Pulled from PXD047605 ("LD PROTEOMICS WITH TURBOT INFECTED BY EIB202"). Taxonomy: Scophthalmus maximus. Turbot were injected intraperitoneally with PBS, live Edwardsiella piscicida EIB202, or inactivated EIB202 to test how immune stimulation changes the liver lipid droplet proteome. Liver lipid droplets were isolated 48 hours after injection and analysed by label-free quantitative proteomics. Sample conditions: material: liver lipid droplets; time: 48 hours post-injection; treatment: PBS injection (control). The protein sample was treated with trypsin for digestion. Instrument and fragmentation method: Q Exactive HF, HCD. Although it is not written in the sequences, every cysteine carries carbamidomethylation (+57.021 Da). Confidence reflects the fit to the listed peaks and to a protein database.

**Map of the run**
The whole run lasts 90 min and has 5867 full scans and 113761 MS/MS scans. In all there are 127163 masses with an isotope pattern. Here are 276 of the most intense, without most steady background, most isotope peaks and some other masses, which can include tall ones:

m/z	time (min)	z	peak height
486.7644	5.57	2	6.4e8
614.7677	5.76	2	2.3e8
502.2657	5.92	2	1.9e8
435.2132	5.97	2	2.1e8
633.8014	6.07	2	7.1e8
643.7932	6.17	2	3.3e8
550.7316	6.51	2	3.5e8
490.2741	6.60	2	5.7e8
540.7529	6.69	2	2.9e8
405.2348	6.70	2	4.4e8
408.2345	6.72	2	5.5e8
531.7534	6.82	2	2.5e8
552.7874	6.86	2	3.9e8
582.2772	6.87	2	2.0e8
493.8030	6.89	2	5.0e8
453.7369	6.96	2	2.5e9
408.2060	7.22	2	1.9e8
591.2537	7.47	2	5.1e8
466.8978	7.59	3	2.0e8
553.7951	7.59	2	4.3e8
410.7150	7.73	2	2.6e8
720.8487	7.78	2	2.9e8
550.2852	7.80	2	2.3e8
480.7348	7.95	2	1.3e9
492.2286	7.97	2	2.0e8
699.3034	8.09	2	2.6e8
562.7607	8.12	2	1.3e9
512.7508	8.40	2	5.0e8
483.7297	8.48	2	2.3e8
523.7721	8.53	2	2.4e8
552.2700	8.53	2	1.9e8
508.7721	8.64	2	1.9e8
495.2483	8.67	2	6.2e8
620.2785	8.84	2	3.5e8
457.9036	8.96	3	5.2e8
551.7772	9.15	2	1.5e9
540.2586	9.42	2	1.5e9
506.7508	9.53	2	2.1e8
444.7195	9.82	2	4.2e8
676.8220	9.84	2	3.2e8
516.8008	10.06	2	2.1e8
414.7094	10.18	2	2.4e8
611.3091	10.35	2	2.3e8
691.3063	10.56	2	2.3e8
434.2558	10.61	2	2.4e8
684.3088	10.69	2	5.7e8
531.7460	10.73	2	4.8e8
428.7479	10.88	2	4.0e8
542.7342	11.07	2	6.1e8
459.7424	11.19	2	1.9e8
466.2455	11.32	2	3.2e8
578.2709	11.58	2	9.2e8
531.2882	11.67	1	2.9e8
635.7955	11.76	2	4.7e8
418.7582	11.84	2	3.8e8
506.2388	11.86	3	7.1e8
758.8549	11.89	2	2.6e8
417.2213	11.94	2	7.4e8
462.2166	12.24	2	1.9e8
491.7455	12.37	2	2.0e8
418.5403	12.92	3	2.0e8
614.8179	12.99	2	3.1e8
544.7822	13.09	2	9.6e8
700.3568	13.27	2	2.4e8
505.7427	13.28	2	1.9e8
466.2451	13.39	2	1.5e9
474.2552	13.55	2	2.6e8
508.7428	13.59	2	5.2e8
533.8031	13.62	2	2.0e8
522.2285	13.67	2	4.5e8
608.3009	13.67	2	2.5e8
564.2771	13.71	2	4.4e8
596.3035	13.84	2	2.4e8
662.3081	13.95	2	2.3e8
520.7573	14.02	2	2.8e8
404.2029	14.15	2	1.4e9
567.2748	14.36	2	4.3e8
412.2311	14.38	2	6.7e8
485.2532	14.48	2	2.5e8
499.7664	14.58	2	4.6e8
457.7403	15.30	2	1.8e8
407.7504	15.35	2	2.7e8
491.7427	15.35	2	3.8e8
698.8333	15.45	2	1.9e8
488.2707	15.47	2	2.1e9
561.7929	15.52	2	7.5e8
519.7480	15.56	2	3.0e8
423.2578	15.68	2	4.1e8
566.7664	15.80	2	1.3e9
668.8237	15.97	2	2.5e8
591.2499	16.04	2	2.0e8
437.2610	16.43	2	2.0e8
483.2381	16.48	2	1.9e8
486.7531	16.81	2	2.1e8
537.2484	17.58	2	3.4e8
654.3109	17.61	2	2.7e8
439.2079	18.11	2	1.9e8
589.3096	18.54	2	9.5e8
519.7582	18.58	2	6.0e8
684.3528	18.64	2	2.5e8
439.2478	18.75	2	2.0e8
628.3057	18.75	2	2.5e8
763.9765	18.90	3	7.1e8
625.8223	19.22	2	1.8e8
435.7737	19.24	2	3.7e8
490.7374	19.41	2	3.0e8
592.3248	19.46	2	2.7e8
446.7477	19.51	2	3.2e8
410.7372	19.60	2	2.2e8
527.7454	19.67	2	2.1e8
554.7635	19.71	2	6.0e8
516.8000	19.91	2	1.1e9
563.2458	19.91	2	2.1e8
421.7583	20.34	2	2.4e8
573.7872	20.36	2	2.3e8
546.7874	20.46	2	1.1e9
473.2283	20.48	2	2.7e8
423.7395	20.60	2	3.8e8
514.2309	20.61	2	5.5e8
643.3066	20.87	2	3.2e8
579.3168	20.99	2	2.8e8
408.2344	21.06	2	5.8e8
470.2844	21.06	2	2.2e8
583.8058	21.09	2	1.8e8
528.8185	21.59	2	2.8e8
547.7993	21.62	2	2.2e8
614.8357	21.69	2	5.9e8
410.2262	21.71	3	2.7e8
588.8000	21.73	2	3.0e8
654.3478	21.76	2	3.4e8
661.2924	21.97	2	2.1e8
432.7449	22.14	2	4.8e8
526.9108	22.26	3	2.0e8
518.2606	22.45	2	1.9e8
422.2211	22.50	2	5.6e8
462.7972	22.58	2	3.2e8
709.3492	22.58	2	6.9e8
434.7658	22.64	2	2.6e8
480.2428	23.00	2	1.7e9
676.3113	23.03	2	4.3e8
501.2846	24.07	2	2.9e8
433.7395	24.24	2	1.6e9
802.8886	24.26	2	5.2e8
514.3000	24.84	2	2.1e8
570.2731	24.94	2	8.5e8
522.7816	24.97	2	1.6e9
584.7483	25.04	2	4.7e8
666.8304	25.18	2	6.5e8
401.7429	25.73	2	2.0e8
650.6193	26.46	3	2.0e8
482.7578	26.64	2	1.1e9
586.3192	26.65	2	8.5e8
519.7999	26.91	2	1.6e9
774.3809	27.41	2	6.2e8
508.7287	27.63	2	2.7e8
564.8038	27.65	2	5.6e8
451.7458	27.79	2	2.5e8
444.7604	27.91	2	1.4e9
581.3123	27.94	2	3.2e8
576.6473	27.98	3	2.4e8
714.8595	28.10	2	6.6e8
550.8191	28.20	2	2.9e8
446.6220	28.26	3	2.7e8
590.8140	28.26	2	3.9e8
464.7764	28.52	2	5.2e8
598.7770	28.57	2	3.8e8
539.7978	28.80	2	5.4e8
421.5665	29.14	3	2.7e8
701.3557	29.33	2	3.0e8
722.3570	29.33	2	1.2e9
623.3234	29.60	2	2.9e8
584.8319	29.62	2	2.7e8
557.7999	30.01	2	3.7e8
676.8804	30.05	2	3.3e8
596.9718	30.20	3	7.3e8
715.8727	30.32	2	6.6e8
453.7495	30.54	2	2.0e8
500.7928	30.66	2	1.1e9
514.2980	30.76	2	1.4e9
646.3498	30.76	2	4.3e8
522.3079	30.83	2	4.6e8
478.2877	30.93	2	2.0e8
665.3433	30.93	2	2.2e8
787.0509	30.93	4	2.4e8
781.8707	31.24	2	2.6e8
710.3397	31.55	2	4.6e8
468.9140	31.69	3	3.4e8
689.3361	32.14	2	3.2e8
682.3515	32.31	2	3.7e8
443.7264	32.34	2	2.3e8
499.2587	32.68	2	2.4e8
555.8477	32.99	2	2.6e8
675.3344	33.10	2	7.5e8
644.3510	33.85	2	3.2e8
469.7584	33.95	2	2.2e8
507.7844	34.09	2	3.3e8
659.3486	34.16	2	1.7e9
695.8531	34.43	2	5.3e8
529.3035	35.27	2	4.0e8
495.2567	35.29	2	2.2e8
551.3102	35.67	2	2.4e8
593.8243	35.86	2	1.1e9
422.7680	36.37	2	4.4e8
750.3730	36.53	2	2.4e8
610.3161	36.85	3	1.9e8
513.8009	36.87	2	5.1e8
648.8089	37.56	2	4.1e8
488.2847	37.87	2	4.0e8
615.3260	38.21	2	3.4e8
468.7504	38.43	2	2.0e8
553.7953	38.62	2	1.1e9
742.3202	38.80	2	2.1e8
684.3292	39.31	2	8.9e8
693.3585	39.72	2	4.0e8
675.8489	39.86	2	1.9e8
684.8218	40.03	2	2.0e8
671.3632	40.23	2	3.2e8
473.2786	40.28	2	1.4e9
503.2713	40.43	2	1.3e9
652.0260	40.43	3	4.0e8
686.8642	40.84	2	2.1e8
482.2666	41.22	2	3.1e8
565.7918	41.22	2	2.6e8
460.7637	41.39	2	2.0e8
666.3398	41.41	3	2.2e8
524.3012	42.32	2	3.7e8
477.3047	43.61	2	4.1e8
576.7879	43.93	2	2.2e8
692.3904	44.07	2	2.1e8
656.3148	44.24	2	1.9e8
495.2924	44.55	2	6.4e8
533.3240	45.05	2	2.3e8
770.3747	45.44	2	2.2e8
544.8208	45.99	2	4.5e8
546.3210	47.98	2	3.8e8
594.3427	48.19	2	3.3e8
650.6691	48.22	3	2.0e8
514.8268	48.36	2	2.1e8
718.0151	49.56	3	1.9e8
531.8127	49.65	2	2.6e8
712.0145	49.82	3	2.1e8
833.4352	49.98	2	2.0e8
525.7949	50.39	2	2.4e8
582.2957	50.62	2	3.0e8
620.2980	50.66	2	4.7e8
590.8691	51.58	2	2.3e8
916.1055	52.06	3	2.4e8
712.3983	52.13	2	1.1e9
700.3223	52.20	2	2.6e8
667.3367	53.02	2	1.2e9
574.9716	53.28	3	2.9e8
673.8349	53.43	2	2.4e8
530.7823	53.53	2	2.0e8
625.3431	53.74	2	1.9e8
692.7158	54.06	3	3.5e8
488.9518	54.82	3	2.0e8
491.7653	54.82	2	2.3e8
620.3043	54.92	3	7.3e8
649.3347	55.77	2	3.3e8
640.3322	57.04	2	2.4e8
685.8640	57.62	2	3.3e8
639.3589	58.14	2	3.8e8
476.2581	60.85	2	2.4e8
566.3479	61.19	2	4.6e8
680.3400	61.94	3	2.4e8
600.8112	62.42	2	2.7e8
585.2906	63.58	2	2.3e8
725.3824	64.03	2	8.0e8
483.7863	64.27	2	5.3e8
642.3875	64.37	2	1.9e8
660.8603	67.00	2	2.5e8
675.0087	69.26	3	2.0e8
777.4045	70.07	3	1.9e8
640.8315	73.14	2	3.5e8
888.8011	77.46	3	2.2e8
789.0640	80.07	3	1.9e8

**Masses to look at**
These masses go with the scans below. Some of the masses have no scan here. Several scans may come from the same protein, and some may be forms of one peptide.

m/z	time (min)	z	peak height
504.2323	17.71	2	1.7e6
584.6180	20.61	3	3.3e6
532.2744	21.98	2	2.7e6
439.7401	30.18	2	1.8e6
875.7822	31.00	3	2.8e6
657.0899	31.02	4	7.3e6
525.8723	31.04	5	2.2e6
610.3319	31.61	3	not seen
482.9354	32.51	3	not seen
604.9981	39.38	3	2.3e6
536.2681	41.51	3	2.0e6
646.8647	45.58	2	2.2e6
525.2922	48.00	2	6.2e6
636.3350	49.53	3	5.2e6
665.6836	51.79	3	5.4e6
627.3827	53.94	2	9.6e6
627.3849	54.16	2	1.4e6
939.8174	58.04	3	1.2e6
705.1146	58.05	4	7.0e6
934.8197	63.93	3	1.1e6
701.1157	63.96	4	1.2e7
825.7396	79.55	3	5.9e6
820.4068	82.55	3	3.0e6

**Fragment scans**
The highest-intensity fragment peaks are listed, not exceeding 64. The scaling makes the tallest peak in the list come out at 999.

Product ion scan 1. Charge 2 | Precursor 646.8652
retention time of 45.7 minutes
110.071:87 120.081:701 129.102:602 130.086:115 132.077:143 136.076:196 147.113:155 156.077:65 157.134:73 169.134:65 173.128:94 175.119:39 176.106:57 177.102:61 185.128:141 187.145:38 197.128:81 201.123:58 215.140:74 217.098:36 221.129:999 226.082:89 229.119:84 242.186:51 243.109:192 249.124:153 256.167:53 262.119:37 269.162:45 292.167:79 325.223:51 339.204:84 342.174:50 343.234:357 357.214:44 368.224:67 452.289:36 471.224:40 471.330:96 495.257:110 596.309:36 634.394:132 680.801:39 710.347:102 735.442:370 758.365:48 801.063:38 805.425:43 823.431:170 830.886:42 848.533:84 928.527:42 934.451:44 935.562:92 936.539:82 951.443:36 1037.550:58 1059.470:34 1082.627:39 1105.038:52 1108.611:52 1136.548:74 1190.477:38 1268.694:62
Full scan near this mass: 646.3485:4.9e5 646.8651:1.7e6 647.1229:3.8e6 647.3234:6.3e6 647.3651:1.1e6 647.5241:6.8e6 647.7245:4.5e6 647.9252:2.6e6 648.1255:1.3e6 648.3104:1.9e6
Possible sequences: {"IAATILNTPELH": "99%"}
From: Aspartate aminotransferase (LOC118301809, A0A8D3C9M4)
Fragment annotation:
823.431	y7
185.128	b2
495.257	y4
710.347	y6
110.071	Imm-H
339.204	b4-18
157.134	a2
156.077	y1
256.167	b3
1108.611	y10
269.162	y2
357.214	b4
805.425	y7-18
596.309	y5
452.289	b5-18

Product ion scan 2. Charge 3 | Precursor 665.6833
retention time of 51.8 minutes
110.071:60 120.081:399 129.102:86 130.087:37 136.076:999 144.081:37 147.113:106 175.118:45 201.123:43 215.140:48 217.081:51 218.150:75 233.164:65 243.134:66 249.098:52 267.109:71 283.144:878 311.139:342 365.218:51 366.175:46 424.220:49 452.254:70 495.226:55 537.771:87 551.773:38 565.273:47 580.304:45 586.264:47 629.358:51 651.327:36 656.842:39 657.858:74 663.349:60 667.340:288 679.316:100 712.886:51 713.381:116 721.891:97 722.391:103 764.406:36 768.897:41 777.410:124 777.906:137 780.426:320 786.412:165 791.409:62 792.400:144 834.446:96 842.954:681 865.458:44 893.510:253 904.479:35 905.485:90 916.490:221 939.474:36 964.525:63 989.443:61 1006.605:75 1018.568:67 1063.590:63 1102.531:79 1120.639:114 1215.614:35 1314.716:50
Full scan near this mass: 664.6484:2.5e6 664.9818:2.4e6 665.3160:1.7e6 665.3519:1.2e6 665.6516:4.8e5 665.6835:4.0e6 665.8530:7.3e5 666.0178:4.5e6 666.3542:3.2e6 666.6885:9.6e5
Possible sequences: {"YFLEQGHNILLSQSFAK": "99%"}
From: Aspartate aminotransferase (LOC118301809, A0A8D3C9M4)
Fragment annotation:
136.076	Imm-Y
283.144	a2
842.954	y15^2
120.081	Imm-F
311.139	b2
780.426	y7
667.340	y6
893.510	y8
916.490	y16^2
786.412	y14^2
777.906	y14-17^2
777.410	y14-18^2
713.381	y13-17^2
1120.639	y10
147.113	y1
722.391	y13^2+i
721.891	y13^2
834.446	y15-17^2
129.102	y1-18
1102.531	b9
218.150	y2
657.858	y12^2
452.254	y4
243.134	int LE
989.443	b8
110.071	Imm-H
495.226	b8^2
712.886	y13-18^2
365.218	y3
1314.716	y12
424.220	b3
215.140	int LE-28
580.304	y5
201.123	y2-17
551.773	b9^2
130.087	y1-17
1215.614	b10

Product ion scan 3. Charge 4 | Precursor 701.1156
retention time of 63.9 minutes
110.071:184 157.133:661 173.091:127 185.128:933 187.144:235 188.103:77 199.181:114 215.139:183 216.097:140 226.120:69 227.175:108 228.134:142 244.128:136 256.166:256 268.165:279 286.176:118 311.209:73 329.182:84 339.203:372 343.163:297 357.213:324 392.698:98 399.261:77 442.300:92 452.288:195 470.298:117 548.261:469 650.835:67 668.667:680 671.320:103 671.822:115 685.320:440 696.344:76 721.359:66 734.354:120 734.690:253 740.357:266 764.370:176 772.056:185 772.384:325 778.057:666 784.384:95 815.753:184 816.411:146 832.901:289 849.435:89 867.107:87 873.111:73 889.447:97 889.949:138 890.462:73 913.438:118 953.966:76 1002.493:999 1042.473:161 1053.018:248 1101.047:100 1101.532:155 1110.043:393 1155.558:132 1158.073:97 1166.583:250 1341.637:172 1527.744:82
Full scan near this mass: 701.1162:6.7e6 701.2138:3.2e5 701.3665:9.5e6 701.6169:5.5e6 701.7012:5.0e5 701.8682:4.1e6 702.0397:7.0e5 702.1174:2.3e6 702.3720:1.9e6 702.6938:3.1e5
Against scan 1, this peptide measures about 1508.72 Da heavier. The peaks in common include scan 1's b2, b3 and b4.
Possible sequences: {"IAATILNTPELHSVWLEEVHGMANR": "99%"}
From: Aspartate aminotransferase (LOC118301809, A0A8D3C9M4)
Fragment annotation:
1002.493	y17^2
185.128	b2
668.667	y17^3
778.057	y20^3
157.133	a2
548.261	y5
685.320	y6
1110.043	y19^2
339.203	b4-18
357.213	b4
343.163	y6^2
832.901	y14^2
268.165	int ATI-18
740.357	y19^3
256.166	b3
1166.583	y20^2
1053.018	y18^2
187.144	int TI-28
452.288	b5-18
815.753	y21^3
110.071	Imm-H
215.139	int TI
764.370	y13^2
1341.637	y11
1042.473	y9
1101.532	y19-17^2
228.134	int LN
216.097	int NT
889.949	y15^2+i
244.128	int AAT
1155.558	y10
173.091	int AT
913.438	y8
286.176	int ATI
470.298	b5
671.822	y11^2+i
199.181	int IL-28
227.175	int IL
671.320	y11^2
392.698	y7^2
889.447	y15^2
1158.073	y20-17^2
784.384	y7
442.300	a5
849.435	y22^3
329.182	int LNT
1527.744	y13
399.261	int ATIL
188.103	int NT-28
953.966	y16^2
873.111	y23^3
226.120	int AAT-18

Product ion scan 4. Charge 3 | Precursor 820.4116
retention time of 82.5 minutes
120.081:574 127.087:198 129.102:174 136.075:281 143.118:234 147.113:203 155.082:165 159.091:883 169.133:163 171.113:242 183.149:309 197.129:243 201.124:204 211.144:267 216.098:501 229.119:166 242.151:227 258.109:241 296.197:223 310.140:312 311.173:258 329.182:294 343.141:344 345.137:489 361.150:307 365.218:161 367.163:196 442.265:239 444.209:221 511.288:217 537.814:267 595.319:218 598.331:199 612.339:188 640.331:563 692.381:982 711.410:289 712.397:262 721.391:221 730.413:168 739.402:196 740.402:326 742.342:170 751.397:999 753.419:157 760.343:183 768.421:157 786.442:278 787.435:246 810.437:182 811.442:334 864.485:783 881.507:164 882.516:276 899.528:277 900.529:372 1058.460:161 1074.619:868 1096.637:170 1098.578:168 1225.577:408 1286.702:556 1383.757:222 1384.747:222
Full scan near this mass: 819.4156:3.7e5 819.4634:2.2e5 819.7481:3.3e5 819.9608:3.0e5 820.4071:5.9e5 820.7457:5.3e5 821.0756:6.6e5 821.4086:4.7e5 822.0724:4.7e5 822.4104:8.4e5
Possible sequences: {"SSWWGGVQMGPPDPILGVTEAFK": "90%"}
From: Aspartate aminotransferase (LOC118301809, A0A8D3C9M4)
Fragment annotation:
751.397	y7
692.381	y13^2
159.091	Imm-W
1074.619	y10
864.485	y8
120.081	Imm-F
1286.702	y12
343.141	b3-18
310.140	int PPD
361.150	b3
537.814	y10^2
1383.757	y13
147.113	y1
367.163	int GPPD
760.343	b7
129.102	y1-18
1058.460	b10-18
365.218	y3

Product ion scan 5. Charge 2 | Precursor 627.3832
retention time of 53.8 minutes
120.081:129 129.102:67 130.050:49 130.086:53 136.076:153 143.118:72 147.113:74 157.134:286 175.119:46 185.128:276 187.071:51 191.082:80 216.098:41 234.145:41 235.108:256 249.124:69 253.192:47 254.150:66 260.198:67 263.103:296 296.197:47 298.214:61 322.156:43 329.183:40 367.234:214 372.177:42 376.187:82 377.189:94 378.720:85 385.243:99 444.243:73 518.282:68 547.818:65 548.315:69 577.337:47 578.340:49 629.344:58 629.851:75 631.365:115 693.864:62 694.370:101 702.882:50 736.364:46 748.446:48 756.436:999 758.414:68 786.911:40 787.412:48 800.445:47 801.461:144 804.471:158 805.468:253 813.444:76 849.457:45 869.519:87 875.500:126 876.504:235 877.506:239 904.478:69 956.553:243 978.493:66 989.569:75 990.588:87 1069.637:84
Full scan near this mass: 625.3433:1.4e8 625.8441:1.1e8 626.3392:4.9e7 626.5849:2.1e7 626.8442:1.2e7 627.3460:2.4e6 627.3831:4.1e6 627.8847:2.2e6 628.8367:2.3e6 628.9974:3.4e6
Possible sequences: {"ALLSLPAVQSVR": "90%"}
From: TraB domain containing (trabd, A0A8D3ADV9)
Fragment annotation:
756.436	y7
157.134	a2
185.128	b2
956.553	y9
367.234	b4-18
385.243	b4
869.519	y8
378.720	y7^2
1069.637	y10
298.214	b3
175.119	y1

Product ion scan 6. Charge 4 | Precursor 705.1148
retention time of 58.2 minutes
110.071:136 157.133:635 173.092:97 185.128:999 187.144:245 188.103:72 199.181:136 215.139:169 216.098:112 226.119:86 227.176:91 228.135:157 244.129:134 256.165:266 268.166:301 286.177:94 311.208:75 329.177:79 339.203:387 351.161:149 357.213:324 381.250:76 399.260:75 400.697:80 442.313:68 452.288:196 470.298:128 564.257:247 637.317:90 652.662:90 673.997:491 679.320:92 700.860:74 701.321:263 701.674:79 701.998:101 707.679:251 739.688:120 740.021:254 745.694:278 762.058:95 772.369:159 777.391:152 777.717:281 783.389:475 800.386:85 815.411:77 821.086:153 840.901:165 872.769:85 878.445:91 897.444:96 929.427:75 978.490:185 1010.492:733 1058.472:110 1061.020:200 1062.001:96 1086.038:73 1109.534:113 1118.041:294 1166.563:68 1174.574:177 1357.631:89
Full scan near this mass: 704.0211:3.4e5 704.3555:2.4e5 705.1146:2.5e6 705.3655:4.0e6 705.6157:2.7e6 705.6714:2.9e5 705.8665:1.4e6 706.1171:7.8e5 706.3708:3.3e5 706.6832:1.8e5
Relative to scan 3, this peptide measures about 16.00 Da heavier. Shared peaks include scan 3's b2, b3, b4 and b5. Shifted by that mass, divided by the ion's charge: scan 3's y5 to 564.257, y6 to 701.321, y6^2 to 351.161, y7 to 800.386, y7^2 to 400.697.
Possible sequences: {"IAATILNTPELHSVWLEEVHGM(+15.99)ANR": "99%"}
From: Aspartate aminotransferase (LOC118301809, A0A8D3C9M4)
Fragment annotation:
185.128	b2
1010.492	y17^2
157.133	a2
673.997	y17^3
783.389	y20^3
339.203	b4-18
357.213	b4
268.166	int ATI-18
1118.041	y19^2
745.694	y19^3
256.165	b3
701.321	y6
707.679	y18^3
564.257	y5
187.144	int TI-28
1061.020	y18^2
452.288	b5-18
978.490	y17-64^2
1174.574	y20^2
215.139	int TI
840.901	y14^2
772.369	y13^2
228.135	int LN
821.086	y21^3
351.161	y6^2
199.181	int IL-28
110.071	Imm-H
244.129	int AAT
470.298	b5
1109.534	y19-17^2
216.098	int NT
1058.472	y9
173.092	int AT
897.444	y15^2
286.177	int ATI
679.320	y11^2
227.176	int IL
878.445	y23^3
637.317	y6-64
1357.631	y11
226.119	int AAT-18
800.386	y7
400.697	y7^2
929.427	y8
399.260	int ATIL
700.860	prec-17^4
1086.038	y19-64^2
188.103	int NT-28

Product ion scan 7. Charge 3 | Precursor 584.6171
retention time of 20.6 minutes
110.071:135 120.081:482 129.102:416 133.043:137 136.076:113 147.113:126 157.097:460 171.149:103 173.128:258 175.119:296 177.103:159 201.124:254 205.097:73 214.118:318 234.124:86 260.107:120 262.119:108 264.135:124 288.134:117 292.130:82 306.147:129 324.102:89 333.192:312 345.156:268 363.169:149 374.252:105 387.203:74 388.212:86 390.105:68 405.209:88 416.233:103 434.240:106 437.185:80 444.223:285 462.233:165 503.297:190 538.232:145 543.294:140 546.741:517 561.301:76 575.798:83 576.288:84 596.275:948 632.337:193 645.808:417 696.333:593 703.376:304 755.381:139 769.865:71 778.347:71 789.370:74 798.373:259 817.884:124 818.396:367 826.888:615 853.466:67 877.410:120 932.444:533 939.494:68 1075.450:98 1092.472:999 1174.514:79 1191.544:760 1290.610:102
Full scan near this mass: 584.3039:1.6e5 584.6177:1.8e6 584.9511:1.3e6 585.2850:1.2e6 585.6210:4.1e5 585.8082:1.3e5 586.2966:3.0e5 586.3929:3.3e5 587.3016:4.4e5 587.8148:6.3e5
Possible sequences: {"VGGFTVVCNDAEEAKR": "99%"}
From: Aspartate aminotransferase (LOC118301809, A0A8D3C9M4)
Fragment annotation:
1092.472	y9
596.275	y10^2
1191.544	y10
826.888	y15^2
696.333	y12^2
932.444	y8
546.741	y9^2
120.081	Imm-F
157.097	b2
645.808	y11^2
129.102	a2
818.396	y7
214.118	b3
703.376	y6
175.119	y1
444.223	b5-18
798.373	y14^2
173.128	int TV-28
201.124	int TV
632.337	y5
503.297	y4
462.233	b5
177.103	int GF-28
363.169	int GGFT
538.232	y9-17^2
543.294	b6-18
133.043	Imm-C(cam)
306.147	int GFT
817.884	y15-18^2
260.107	int VC
288.134	int GFT-18
262.119	int GGF
434.240	a5
374.252	y3
1290.610	y11
1075.450	y9-17
1174.514	y10-17
561.301	b6
789.370	b15^2
205.097	int GF
769.865	y13^2
390.105	int CND

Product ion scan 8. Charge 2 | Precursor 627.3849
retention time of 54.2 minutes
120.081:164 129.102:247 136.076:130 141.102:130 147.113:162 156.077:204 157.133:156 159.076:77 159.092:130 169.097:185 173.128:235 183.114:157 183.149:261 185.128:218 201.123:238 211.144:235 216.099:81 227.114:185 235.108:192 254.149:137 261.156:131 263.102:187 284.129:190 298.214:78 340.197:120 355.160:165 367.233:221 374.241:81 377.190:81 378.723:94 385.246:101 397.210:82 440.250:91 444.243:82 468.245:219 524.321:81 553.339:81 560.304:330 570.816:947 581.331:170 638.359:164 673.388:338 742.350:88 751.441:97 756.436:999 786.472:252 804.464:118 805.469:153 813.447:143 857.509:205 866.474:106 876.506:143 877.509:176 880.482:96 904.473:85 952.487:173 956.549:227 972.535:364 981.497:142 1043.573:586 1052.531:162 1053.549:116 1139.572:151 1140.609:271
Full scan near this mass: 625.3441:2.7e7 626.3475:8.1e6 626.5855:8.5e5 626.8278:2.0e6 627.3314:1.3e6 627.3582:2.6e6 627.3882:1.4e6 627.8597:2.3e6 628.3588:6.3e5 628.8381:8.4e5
The same precursor as scan 5 and at about the same time. The peaks in common include that scan's b2, b3, b4, y7, y7^2 and y9.
Possible sequences: {"ALLSLPAVQSVR": "90%"}
From: TraB domain containing (trabd, A0A8D3ADV9)
Fragment annotation:
756.436	y7
956.549	y9
367.233	b4-18
185.128	b2
157.133	a2
385.246	b4
378.723	y7^2
298.214	b3
Probable co-eluting peptide: LPADALLGELNK/2 at m/z 627.36, with y1 147.113, b2 211.144, y2 261.156, y3 374.241, b4 397.210, b5 468.245, y5 560.304, b6 581.331, y6 673.388, b8 751.441, y7 786.472, y8 857.509, b9 880.482, y9 972.535, y10 1043.573

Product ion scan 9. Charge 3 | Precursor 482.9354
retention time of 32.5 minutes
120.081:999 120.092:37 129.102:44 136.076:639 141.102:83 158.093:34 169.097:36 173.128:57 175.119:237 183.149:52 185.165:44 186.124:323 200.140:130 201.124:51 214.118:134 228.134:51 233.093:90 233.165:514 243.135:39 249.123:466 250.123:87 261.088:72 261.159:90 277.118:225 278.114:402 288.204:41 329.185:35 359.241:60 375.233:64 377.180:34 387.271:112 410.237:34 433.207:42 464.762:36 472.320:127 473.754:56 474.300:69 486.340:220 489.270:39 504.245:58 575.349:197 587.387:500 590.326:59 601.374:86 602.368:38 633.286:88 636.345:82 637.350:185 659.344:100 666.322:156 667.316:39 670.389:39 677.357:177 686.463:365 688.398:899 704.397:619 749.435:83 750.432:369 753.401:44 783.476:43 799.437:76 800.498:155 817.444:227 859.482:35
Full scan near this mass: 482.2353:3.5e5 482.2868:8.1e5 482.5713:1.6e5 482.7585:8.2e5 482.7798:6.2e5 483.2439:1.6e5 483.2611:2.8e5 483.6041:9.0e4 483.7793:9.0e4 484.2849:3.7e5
Possible sequences: {"NITVQTISGTGSLR": "90%"}
From: Aspartate aminotransferase (LOC118301809, A0A8D3C9M4)
Fragment annotation:
175.119	y1
677.357	y7
200.140	a2
659.344	y7-18
375.233	y3
590.326	y6
228.134	b2
288.204	y2
329.185	b3
158.093	y1-17
410.237	b4-18

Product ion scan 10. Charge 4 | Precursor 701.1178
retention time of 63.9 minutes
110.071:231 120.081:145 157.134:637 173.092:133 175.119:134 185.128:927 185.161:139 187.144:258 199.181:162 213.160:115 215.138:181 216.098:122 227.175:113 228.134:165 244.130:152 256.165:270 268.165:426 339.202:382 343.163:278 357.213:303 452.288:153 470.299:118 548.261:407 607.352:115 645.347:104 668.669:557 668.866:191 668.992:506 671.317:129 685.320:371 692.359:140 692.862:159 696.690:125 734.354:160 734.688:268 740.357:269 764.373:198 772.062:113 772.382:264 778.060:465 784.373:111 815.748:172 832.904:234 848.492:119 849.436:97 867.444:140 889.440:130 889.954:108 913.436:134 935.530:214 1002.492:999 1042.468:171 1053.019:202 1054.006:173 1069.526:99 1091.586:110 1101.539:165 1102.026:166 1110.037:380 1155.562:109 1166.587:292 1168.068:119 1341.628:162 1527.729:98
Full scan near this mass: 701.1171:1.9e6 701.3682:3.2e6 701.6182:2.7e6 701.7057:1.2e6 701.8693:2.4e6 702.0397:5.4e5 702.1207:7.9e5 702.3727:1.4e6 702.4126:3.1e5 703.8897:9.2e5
The same precursor as scan 3 and at about the same time. The peaks in common include scan 3's y17^3, y18^2, y19^2, y19^3, y20^2, y20^3, y21^3 and y22^3.
Possible sequences: {"IAATILNTPELHSVWLEEVHGMANR": "99%"}
From: Aspartate aminotransferase (LOC118301809, A0A8D3C9M4)
Fragment annotation:
1002.492	y17^2
185.128	b2
157.134	a2
668.669	y17^3
778.060	y20^3
548.261	y5
339.202	b4-18
1110.037	y19^2
685.320	y6
357.213	b4
1166.587	y20^2
343.163	y6^2
256.165	b3
740.357	y19^3
187.144	int TI-28
832.904	y14^2
110.071	Imm-H
1053.019	y18^2
764.373	y13^2
215.138	int TI
815.748	y21^3
1042.468	y9
228.134	int LN
1101.539	y19-17^2
1341.628	y11
199.181	int IL-28
452.288	b5-18
244.130	int AAT
913.436	y8
175.119	y1
173.092	int AT
889.440	y15^2
671.317	y11^2
216.098	int NT
470.299	b5
227.175	int IL
784.373	y7
1155.562	y10
1527.729	y13
849.436	y22^3

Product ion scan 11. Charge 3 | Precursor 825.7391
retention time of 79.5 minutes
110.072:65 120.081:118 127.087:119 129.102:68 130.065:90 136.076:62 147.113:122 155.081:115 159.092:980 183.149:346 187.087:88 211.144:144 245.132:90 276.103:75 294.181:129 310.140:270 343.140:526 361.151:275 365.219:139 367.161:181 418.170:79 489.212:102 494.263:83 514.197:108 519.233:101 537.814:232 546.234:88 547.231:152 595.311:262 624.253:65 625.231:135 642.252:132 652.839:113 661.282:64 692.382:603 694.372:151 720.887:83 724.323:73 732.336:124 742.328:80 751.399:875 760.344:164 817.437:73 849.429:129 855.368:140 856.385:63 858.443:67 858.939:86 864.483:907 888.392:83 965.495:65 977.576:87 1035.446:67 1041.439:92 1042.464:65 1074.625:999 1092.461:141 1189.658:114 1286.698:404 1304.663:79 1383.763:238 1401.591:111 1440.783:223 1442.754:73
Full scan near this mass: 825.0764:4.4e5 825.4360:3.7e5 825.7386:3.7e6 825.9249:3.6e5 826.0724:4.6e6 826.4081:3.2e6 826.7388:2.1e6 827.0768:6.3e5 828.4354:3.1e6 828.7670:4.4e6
Against scan 4, the neutral mass is about 15.98 Da heavier. Shared peaks include scan 4's y3, y7, y8, y10, y10^2, y12, y13 and y13^2.
Possible sequences: {"SSWWGGVQM(+15.99)GPPDPILGVTEAFK": "99%"}
From: Aspartate aminotransferase (LOC118301809, A0A8D3C9M4)
Fragment annotation:
1074.625	y10
159.092	Imm-W
864.483	y8
751.399	y7
692.382	y13^2
343.140	b3-18
1286.698	y12
183.149	int PI-28
361.151	b3
310.140	int PPD
595.311	y5
1383.763	y13
537.814	y10^2
1440.783	y14
367.161	int GPPD
760.344	b7
547.231	b4
694.372	y6
211.144	int PI
1092.461	b10
365.219	y3
294.181	y2
849.429	y16-18^2
147.113	y1
127.087	int GP-28
120.081	Imm-F
155.081	int GP
1189.658	y11
1401.591	b13
519.233	a4
977.576	y9
858.939	y16^2+i
888.392	b8
494.263	y4
720.887	y14^2
742.328	b7-18
276.103	int QM(+15.99)
129.102	y1-18
858.443	y16^2
1035.446	b9
661.282	b6

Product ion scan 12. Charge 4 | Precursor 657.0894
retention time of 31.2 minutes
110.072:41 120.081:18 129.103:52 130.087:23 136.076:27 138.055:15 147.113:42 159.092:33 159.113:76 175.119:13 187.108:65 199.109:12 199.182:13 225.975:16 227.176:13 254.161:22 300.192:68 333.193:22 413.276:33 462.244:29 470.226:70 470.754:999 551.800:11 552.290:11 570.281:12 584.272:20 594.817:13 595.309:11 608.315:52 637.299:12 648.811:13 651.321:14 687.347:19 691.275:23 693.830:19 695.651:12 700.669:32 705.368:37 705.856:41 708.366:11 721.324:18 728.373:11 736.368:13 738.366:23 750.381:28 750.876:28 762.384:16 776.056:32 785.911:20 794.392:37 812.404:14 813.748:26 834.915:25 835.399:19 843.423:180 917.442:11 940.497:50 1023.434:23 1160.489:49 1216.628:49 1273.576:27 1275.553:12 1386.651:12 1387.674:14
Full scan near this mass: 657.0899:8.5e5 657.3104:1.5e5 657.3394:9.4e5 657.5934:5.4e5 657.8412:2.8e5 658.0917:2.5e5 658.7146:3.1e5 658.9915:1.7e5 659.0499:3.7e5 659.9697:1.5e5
Possible sequences: {"SVILLHACAHNPTGVDPRPEQWK": "99%"}
From: Aspartate aminotransferase (LOC118301809, A0A8D3C9M4)
Fragment annotation:
470.754	y7^2
843.423	b16^2
159.113	a2
470.226	int PTGVD
300.192	b3
187.108	b2
129.103	y1-18
608.315	int PRPEQ
940.497	y7
1216.628	b11
147.113	y1
110.072	Imm-H
794.392	int PRPEQW
705.368	y12^2
159.092	Imm-W
413.276	b4
776.056	y20^3
700.669	y18^3
462.244	y7-17^2
813.748	y21^3
834.915	b16-17^2
130.087	y1-17
738.366	y19^3
254.161	int PR
333.193	y2
785.911	b15^2
687.347	y5
762.384	y13^2
736.368	b14^2
227.176	int IL
199.182	int IL-28
199.109	int PT
551.800	b10^2

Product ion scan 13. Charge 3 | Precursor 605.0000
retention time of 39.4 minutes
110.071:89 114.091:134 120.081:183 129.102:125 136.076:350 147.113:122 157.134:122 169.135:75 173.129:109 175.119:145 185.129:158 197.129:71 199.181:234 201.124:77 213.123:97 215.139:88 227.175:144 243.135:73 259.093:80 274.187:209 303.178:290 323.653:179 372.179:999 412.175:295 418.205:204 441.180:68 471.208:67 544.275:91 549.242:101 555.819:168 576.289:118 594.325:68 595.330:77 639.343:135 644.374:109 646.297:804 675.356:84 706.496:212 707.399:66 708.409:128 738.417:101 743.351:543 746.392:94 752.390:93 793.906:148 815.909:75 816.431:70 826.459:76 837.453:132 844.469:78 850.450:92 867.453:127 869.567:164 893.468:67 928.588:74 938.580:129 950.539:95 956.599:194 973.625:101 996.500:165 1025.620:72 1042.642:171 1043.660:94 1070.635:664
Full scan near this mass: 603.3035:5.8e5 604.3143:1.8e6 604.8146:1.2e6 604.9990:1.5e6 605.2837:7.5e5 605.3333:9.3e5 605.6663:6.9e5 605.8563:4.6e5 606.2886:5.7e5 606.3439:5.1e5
Possible sequences: {"ILIRPIYSNPPMN(+0.98)GAR": "99%"}
From: Aspartate aminotransferase (LOC118301809, A0A8D3C9M4)
Fragment annotation:
372.179	y7^2
646.297	y6
1070.635	b9
743.351	y7
136.076	Imm-Y
303.178	y3
199.181	a2
706.496	b6
418.205	y4
956.599	b8
323.653	y6^2
1042.642	a9
869.567	b7
793.906	y14^2
175.119	y1
227.175	b2
938.580	b8-18
549.242	y5
850.450	y15^2
441.180	int PPMN(+0.98)

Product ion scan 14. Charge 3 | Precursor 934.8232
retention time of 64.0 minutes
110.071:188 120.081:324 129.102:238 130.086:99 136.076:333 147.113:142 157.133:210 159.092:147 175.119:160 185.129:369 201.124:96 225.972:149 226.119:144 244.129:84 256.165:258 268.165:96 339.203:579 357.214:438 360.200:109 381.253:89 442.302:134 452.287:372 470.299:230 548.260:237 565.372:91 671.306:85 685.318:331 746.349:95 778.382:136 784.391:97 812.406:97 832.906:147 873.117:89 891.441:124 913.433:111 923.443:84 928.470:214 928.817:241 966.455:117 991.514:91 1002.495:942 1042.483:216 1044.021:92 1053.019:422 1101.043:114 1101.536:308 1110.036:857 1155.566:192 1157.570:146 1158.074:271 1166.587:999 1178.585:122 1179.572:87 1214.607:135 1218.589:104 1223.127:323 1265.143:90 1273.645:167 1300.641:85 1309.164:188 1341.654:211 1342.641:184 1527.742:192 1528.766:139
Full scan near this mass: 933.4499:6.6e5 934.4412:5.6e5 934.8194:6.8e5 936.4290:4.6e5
Possible sequences: {"IAATILNTPELHSVWLEEVHGMANR as its M+1 isotope": "99%"}
From: Aspartate aminotransferase (LOC118301809, A0A8D3C9M4)
Fragment annotation:
1166.587	y20^2
1002.495	y17^2
1110.036	y19^2
339.203	b4-18
357.214	b4
1053.019	y18^2
452.287	b5-18
185.129	b2
685.318	y6
1223.127	y21^2
1101.536	y19-17^2
1158.074	y20-17^2
256.165	b3
928.817	prec-17^3
548.260	y5
470.299	b5
1042.483	y9
1341.654	y11
157.133	a2
1155.566	y10
1527.742	y13
110.071	Imm-H
1309.164	y23^2
1273.645	y22^2
175.119	y1
832.906	y14^2
159.092	Imm-W
1157.570	y20-18^2
226.119	int AAT-18
1214.607	y21-17^2
442.302	a5
1101.043	y19-18^2
913.433	y8
360.200	y3
784.391	y7
1044.021	y18-18^2
565.372	b6-18
1265.143	y22-17^2
873.117	y23^3
1300.641	y23-17^2
244.129	int AAT

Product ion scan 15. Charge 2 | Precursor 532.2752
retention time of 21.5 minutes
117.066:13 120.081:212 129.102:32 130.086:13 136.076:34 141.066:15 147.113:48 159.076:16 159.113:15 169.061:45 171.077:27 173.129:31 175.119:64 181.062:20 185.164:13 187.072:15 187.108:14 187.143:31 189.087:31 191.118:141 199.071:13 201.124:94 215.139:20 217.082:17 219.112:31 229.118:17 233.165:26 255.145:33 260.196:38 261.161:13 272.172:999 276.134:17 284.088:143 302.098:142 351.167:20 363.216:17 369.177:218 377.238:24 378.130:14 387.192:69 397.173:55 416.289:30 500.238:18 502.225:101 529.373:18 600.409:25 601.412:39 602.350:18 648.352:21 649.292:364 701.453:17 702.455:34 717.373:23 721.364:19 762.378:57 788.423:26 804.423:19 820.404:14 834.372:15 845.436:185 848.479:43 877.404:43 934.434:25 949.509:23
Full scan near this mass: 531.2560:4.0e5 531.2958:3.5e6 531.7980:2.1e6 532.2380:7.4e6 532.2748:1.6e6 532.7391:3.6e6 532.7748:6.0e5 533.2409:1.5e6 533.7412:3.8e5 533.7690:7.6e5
Possible sequences: {"AFGADNEVLK": "85%"}
From: Aspartate aminotransferase (LOC118301809, A0A8D3C9M4)
Fragment annotation:
120.081	Imm-F
845.436	y8
191.118	a2
147.113	y1
260.196	y2
129.102	y1-18
219.112	b2
717.373	y6
602.350	y5
276.134	b3
130.086	y1-17

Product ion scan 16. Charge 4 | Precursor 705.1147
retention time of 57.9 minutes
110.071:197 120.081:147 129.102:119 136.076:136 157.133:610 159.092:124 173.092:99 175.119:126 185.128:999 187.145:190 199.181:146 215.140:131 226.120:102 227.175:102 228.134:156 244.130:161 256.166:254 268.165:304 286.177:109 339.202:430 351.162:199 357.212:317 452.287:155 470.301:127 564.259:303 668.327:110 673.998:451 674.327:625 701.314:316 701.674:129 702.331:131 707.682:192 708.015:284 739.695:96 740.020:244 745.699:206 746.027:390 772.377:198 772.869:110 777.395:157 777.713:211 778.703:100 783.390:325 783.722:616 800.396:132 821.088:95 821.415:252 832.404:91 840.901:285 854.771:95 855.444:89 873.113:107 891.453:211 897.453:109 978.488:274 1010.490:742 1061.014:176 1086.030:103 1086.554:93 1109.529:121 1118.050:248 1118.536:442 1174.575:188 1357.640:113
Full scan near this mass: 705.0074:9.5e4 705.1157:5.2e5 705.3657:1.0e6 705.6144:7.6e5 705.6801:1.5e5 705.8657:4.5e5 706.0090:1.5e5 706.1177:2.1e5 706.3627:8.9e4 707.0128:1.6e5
The same precursor as scan 6 and at about the same time. Recurring here: scan 6's y17^3, y18^2, y18^3, y19^2, y19^3, y20^2, y20^3 and y21^3.
Possible sequences: {"IAATILNTPELHSVWLEEVHGM(+15.99)ANR": "99%"}
From: Aspartate aminotransferase (LOC118301809, A0A8D3C9M4)
Fragment annotation:
185.128	b2
1010.490	y17^2
674.327	y17^3+i
783.722	y20^3+i
157.133	a2
673.998	y17^3
339.202	b4-18
746.027	y19^3+i
783.390	y20^3
357.212	b4
701.314	y6
268.165	int ATI-18
564.259	y5
840.901	y14^2
708.015	y18^3+i
978.488	y17-64^2
256.166	b3
821.415	y21^3+i
1118.050	y19^2
745.699	y19^3
351.162	y6^2
772.377	y13^2
110.071	Imm-H
707.682	y18^3
187.145	int TI-28
1174.575	y20^2
1061.014	y18^2
244.130	int AAT
228.134	int LN
452.287	b5-18
199.181	int IL-28
800.396	y7
215.140	int TI
470.301	b5
175.119	y1
159.092	Imm-W
1109.529	y19-17^2
1357.640	y11
286.177	int ATI
897.453	y15^2
226.120	int AAT-18
227.175	int IL
173.092	int AT
854.771	y22^3
821.088	y21^3

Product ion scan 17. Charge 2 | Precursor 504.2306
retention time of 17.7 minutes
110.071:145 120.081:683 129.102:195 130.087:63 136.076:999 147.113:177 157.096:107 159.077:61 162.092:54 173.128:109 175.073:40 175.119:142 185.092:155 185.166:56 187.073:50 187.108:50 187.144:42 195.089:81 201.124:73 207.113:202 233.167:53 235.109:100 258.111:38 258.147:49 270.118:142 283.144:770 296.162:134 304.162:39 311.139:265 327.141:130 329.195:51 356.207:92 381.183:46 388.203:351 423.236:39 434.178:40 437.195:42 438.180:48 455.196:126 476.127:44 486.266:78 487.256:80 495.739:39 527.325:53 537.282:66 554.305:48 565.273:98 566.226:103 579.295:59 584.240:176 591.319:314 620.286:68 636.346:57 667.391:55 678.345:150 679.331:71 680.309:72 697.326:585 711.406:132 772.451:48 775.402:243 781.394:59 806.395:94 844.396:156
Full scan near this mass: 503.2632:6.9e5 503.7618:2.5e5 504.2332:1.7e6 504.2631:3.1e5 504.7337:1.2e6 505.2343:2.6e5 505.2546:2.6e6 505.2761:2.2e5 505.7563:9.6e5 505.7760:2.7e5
Possible sequences: {"YFLEQGHN": "99%"}
From: Aspartate aminotransferase (LOC118301809, A0A8D3C9M4)
Fragment annotation:
136.076	Imm-Y
283.144	a2
120.081	Imm-F
697.326	y6
311.139	b2
584.240	y5
844.396	y7
110.071	Imm-H
270.118	y2
327.141	y3
455.196	y4
566.226	y5-18
195.089	int GH
680.309	y6-17
438.180	y4-17

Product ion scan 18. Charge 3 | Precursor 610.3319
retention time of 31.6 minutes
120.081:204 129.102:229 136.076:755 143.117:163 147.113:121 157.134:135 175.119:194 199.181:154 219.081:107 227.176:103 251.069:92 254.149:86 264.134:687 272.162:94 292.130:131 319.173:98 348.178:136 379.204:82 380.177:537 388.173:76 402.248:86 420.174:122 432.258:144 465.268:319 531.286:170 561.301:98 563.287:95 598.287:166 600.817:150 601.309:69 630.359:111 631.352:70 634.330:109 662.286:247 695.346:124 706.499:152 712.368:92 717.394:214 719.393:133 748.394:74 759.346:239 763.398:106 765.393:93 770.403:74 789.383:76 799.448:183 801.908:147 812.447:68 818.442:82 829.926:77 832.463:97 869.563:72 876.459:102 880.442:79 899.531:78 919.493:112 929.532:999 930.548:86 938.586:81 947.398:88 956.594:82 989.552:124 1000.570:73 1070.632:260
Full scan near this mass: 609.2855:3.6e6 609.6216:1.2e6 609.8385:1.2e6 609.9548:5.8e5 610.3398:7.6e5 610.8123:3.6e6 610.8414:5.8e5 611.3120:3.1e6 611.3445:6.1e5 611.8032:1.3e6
Against scan 13, this peptide measures about 16.00 Da heavier. Shared peaks include that scan's b2, b6, b7, b8, b9 and y1. Shifted by that mass, divided by the ion's charge: that scan's y7 to 759.346, y7^2 to 380.177, y14^2 to 801.908.
Possible sequences: {"ILIRPIYSNPPM(+15.99)N(+0.98)GAR": "70%"}
From: Aspartate aminotransferase (LOC118301809, A0A8D3C9M4), if the peptide is right
Fragment annotation:
136.076	Imm-Y
380.177	y7^2
1070.632	b9
759.346	y7
175.119	y1
199.181	a2
706.499	b6
801.908	y14^2
348.178	y7-64^2
695.346	y7-64
227.176	b2
956.594	b8
938.586	b8-18
869.563	b7

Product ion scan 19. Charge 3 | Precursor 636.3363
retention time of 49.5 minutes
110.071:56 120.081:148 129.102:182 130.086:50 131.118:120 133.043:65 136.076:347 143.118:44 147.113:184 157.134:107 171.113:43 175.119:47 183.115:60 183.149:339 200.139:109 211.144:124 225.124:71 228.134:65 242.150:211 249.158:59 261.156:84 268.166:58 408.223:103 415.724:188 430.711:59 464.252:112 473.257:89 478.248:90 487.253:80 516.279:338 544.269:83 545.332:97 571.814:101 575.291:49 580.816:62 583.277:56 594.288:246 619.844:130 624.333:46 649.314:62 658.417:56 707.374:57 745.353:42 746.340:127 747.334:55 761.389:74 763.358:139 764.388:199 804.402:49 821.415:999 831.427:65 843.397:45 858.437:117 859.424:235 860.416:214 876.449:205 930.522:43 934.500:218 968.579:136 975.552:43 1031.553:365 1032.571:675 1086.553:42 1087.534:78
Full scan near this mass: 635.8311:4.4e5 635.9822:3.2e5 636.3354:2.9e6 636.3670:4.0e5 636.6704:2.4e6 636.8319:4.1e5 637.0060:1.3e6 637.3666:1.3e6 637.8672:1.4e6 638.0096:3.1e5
Possible sequences: {"QVDKEYLPIGGLGEFNK": "99%"}
From: Aspartate aminotransferase (LOC118301809, A0A8D3C9M4)
Fragment annotation:
821.415	y8
1031.553	y10
136.076	Imm-Y
183.149	int LP-28
516.279	y10^2
594.288	y5
859.424	b7-17
934.500	y9
876.449	b7
764.388	y7
147.113	y1
129.102	y1-18
120.081	Imm-F
763.358	b6
746.340	b6-17
211.144	int LP
858.437	b7-18
200.139	a2
408.223	y3
478.248	b8-18^2
261.156	y2
487.253	b8^2
831.427	y15-18^2
228.134	b2
268.166	int PIG
707.374	y6
583.277	b5-17
130.086	y1-17
143.118	int IG-28
171.113	int IG
745.353	b6-18

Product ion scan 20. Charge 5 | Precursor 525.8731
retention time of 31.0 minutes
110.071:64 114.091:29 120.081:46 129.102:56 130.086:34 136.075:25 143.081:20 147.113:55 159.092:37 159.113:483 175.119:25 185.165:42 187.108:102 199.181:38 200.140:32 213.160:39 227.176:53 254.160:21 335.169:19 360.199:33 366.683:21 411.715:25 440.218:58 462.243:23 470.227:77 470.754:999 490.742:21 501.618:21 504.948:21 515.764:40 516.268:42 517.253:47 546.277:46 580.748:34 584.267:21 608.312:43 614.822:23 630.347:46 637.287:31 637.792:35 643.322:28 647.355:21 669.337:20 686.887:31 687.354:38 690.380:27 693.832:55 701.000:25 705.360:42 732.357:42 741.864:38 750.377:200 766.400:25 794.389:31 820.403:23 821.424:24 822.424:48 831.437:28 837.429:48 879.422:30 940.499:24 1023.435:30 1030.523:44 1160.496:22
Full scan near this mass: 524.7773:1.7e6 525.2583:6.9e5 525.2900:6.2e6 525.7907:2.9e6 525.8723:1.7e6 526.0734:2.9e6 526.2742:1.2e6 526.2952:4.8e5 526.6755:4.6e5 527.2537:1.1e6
Same neutral mass as scan 12, at another charge and at about the same time. Recurring here: that scan's b2, y1, y7, y7^2 and y12^2.
Possible sequences: {"SVILLHACAHNPTGVDPRPEQWK": "60%"}
From: Aspartate aminotransferase (LOC118301809, A0A8D3C9M4), if the peptide is right
Fragment annotation:
470.754	y7^2
159.113	a2
187.108	b2
470.227	int PTGVD
110.071	Imm-H
129.102	y1-18
147.113	y1
227.176	int IL
608.312	int PRPEQ
185.165	int VI-28
705.360	y12^2
213.160	int VI
199.181	int IL-28
159.092	Imm-W
130.086	y1-17
794.389	int PRPEQW
940.499	y7
462.243	y7-17^2
254.160	int PR
669.337	y5-18
335.169	y5-18^2

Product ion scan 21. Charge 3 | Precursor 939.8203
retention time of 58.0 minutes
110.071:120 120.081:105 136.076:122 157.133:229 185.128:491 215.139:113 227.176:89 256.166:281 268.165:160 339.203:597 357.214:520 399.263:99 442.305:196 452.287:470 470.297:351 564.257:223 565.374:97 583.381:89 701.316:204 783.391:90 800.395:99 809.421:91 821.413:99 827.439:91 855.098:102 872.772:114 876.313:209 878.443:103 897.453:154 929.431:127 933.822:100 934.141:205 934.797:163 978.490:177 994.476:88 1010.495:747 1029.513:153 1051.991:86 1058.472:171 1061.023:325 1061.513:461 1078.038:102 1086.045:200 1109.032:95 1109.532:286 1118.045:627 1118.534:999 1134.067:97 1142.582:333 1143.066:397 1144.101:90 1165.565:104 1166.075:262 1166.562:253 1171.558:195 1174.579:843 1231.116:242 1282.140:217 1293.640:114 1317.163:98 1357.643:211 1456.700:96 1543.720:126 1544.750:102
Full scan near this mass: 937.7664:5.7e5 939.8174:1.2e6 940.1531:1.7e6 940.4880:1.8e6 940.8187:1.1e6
Same neutral mass as scan 6, at another charge and at about the same time. The peaks in common include that scan's y9, y11, y15^2, y17^2, y18^2, y19^2, y20^2 and y23^3.
Possible sequences: {"IAATILNTPELHSVWLEEVHGM(+15.99)ANR": "99%"}
From: Aspartate aminotransferase (LOC118301809, A0A8D3C9M4)
Fragment annotation:
1174.579	y20^2
1010.495	y17^2
1118.045	y19^2
339.203	b4-18
357.214	b4
185.128	b2
452.287	b5-18
470.297	b5
1142.582	y20-64^2
1061.023	y18^2
1109.532	y19-17^2
256.166	b3
1166.075	y20-17^2
1231.116	y21^2
157.133	a2
564.257	y5
1357.643	y11
934.141	prec-17^3
701.316	y6
1086.045	y19-64^2
442.305	a5
1171.558	y10
978.490	y17-64^2
1058.472	y9
897.453	y15^2
929.431	y8
1543.720	y13
110.071	Imm-H
1293.640	y11-64
215.139	int TI
1165.565	y20-18^2
878.443	y23^3
933.822	prec-18^3
399.263	int ATIL
800.395	y7
1317.163	y23^2
565.374	b6-18
1456.700	y12
1109.032	y19-18^2
227.176	int IL
583.381	b6
994.476	y9-64

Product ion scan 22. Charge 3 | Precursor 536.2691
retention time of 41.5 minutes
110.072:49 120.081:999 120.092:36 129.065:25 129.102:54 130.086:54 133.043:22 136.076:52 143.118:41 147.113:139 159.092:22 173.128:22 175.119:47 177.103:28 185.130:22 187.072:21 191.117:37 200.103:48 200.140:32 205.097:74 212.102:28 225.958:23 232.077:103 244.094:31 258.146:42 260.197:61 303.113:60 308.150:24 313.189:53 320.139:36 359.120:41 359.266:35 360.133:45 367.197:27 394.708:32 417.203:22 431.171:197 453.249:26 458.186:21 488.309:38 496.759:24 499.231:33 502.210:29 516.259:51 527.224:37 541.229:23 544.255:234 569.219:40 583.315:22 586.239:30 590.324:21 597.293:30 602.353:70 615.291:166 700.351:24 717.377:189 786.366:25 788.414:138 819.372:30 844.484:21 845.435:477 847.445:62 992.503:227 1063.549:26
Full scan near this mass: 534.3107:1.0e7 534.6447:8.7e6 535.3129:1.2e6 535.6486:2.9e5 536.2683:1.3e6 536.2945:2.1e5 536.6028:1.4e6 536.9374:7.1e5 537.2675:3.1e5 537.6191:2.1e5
Against scan 15, the neutral mass is about 543.25 Da heavier. Shared peaks include that scan's y1, y2, y5, y6 and y8. Moved by the same mass: scan 15's b3 to 819.372 (b8 here).
Possible sequences: {"ACAQLAFGADNEVLK": "99%"}
From: Aspartate aminotransferase (LOC118301809, A0A8D3C9M4)
Fragment annotation:
120.081	Imm-F
845.435	y8
544.255	b5
992.503	y9
431.171	b4
717.377	y6
615.291	b6
147.113	y1
788.414	y7
232.077	b2
205.097	int FG
602.353	y5
260.197	y2
303.113	b3
129.102	y1-18
130.086	y1-17
313.189	int AQL
516.259	a5
200.103	int AQ
360.133	int CAQ
359.120	int DNE
488.309	y4
527.224	b5-17
359.266	y3
394.708	y7^2
244.094	int NE
819.372	b8
177.103	int FG-28
1063.549	y10
129.065	int GA
700.351	y6-17
496.759	y9^2
185.130	int LA
133.043	Imm-C(cam)
187.072	int AD
458.186	int DNEV

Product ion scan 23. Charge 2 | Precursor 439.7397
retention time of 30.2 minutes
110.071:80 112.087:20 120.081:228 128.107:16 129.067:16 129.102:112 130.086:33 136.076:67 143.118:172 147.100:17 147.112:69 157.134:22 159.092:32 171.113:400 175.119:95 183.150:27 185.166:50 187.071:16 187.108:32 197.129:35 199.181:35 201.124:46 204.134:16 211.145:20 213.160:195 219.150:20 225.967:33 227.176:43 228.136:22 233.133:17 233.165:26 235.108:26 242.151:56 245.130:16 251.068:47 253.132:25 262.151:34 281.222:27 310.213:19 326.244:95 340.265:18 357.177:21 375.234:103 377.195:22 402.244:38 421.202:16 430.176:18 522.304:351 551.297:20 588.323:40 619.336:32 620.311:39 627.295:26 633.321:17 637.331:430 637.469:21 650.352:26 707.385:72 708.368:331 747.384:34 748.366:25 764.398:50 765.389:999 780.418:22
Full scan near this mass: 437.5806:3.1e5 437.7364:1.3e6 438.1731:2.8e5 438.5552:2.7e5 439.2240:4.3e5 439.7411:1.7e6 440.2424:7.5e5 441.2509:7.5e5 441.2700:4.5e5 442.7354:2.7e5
Possible sequences: {"IGAN(+0.98)FLSR": "99%"}
From: Aspartate aminotransferase (LOC118301809, A0A8D3C9M4)
Fragment annotation:
765.389	y7
637.331	y5
171.113	b2
522.304	y4
708.368	y6
120.081	Imm-F
143.118	a2
375.234	y3
175.119	y1
242.151	b3
201.124	int LS
262.151	y2
747.384	y7-18
748.366	y7-17
357.177	b4
112.087	Imm-R-17
129.067	int GA
187.071	int AN(+0.98)

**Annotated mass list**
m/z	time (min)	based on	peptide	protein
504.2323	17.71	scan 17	YFLEQGHN	Aspartate aminotransferase (A0A8D3C9M4)
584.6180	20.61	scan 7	VGGFTVVCNDAEEAKR	Aspartate aminotransferase (A0A8D3C9M4)
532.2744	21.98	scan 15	AFGADNEVLK	Aspartate aminotransferase (A0A8D3C9M4)
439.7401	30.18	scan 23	IGAN(+0.98)FLSR	Aspartate aminotransferase (A0A8D3C9M4)
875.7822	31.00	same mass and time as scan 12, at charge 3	SVILLHACAHNPTGVDPRPEQWK	Aspartate aminotransferase (A0A8D3C9M4)
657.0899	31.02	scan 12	SVILLHACAHNPTGVDPRPEQWK	Aspartate aminotransferase (A0A8D3C9M4)
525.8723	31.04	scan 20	SVILLHACAHNPTGVDPRPEQWK (uncertain)	Aspartate aminotransferase (A0A8D3C9M4), if the peptide is right
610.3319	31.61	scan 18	ILIRPIYSNPPM(+15.99)N(+0.98)GAR (uncertain)	Aspartate aminotransferase (A0A8D3C9M4), if the peptide is right
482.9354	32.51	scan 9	NITVQTISGTGSLR	Aspartate aminotransferase (A0A8D3C9M4)
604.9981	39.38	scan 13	ILIRPIYSNPPMN(+0.98)GAR	Aspartate aminotransferase (A0A8D3C9M4)
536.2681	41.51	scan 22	ACAQLAFGADNEVLK	Aspartate aminotransferase (A0A8D3C9M4)
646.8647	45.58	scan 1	IAATILNTPELH	Aspartate aminotransferase (A0A8D3C9M4)
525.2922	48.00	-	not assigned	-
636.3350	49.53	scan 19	QVDKEYLPIGGLGEFNK	Aspartate aminotransferase (A0A8D3C9M4)
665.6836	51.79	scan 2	YFLEQGHNILLSQSFAK	Aspartate aminotransferase (A0A8D3C9M4)
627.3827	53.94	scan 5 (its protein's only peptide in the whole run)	ALLSLPAVQSVR	trabd (rests on one peptide)
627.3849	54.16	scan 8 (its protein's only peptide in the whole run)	ALLSLPAVQSVR	trabd (rests on one peptide)
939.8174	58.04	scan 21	IAATILNTPELHSVWLEEVHGM(+15.99)ANR	Aspartate aminotransferase (A0A8D3C9M4)
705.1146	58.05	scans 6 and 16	IAATILNTPELHSVWLEEVHGM(+15.99)ANR	Aspartate aminotransferase (A0A8D3C9M4)
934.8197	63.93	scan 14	IAATILNTPELHSVWLEEVHGMANR as its M+1 isotope	Aspartate aminotransferase (A0A8D3C9M4)
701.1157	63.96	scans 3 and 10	IAATILNTPELHSVWLEEVHGMANR	Aspartate aminotransferase (A0A8D3C9M4)
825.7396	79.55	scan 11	SSWWGGVQM(+15.99)GPPDPILGVTEAFK	Aspartate aminotransferase (A0A8D3C9M4)
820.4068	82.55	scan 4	SSWWGGVQMGPPDPILGVTEAFK	Aspartate aminotransferase (A0A8D3C9M4)

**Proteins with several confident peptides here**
- Scans 1, 2, 3, 4, 6, 7, 9, 10, 11, 12, 13, 14, 15, 16, 17, 19, 21, 22 and 23: 13 peptides of Aspartate aminotransferase (LOC118301809, A0A8D3C9M4). These scans cover residues 41-63, 102-133, 137-158, 216-238, 274-290, 299-314 and 321-361 of its 441 residues. Scans 18 and 20 may belong here too.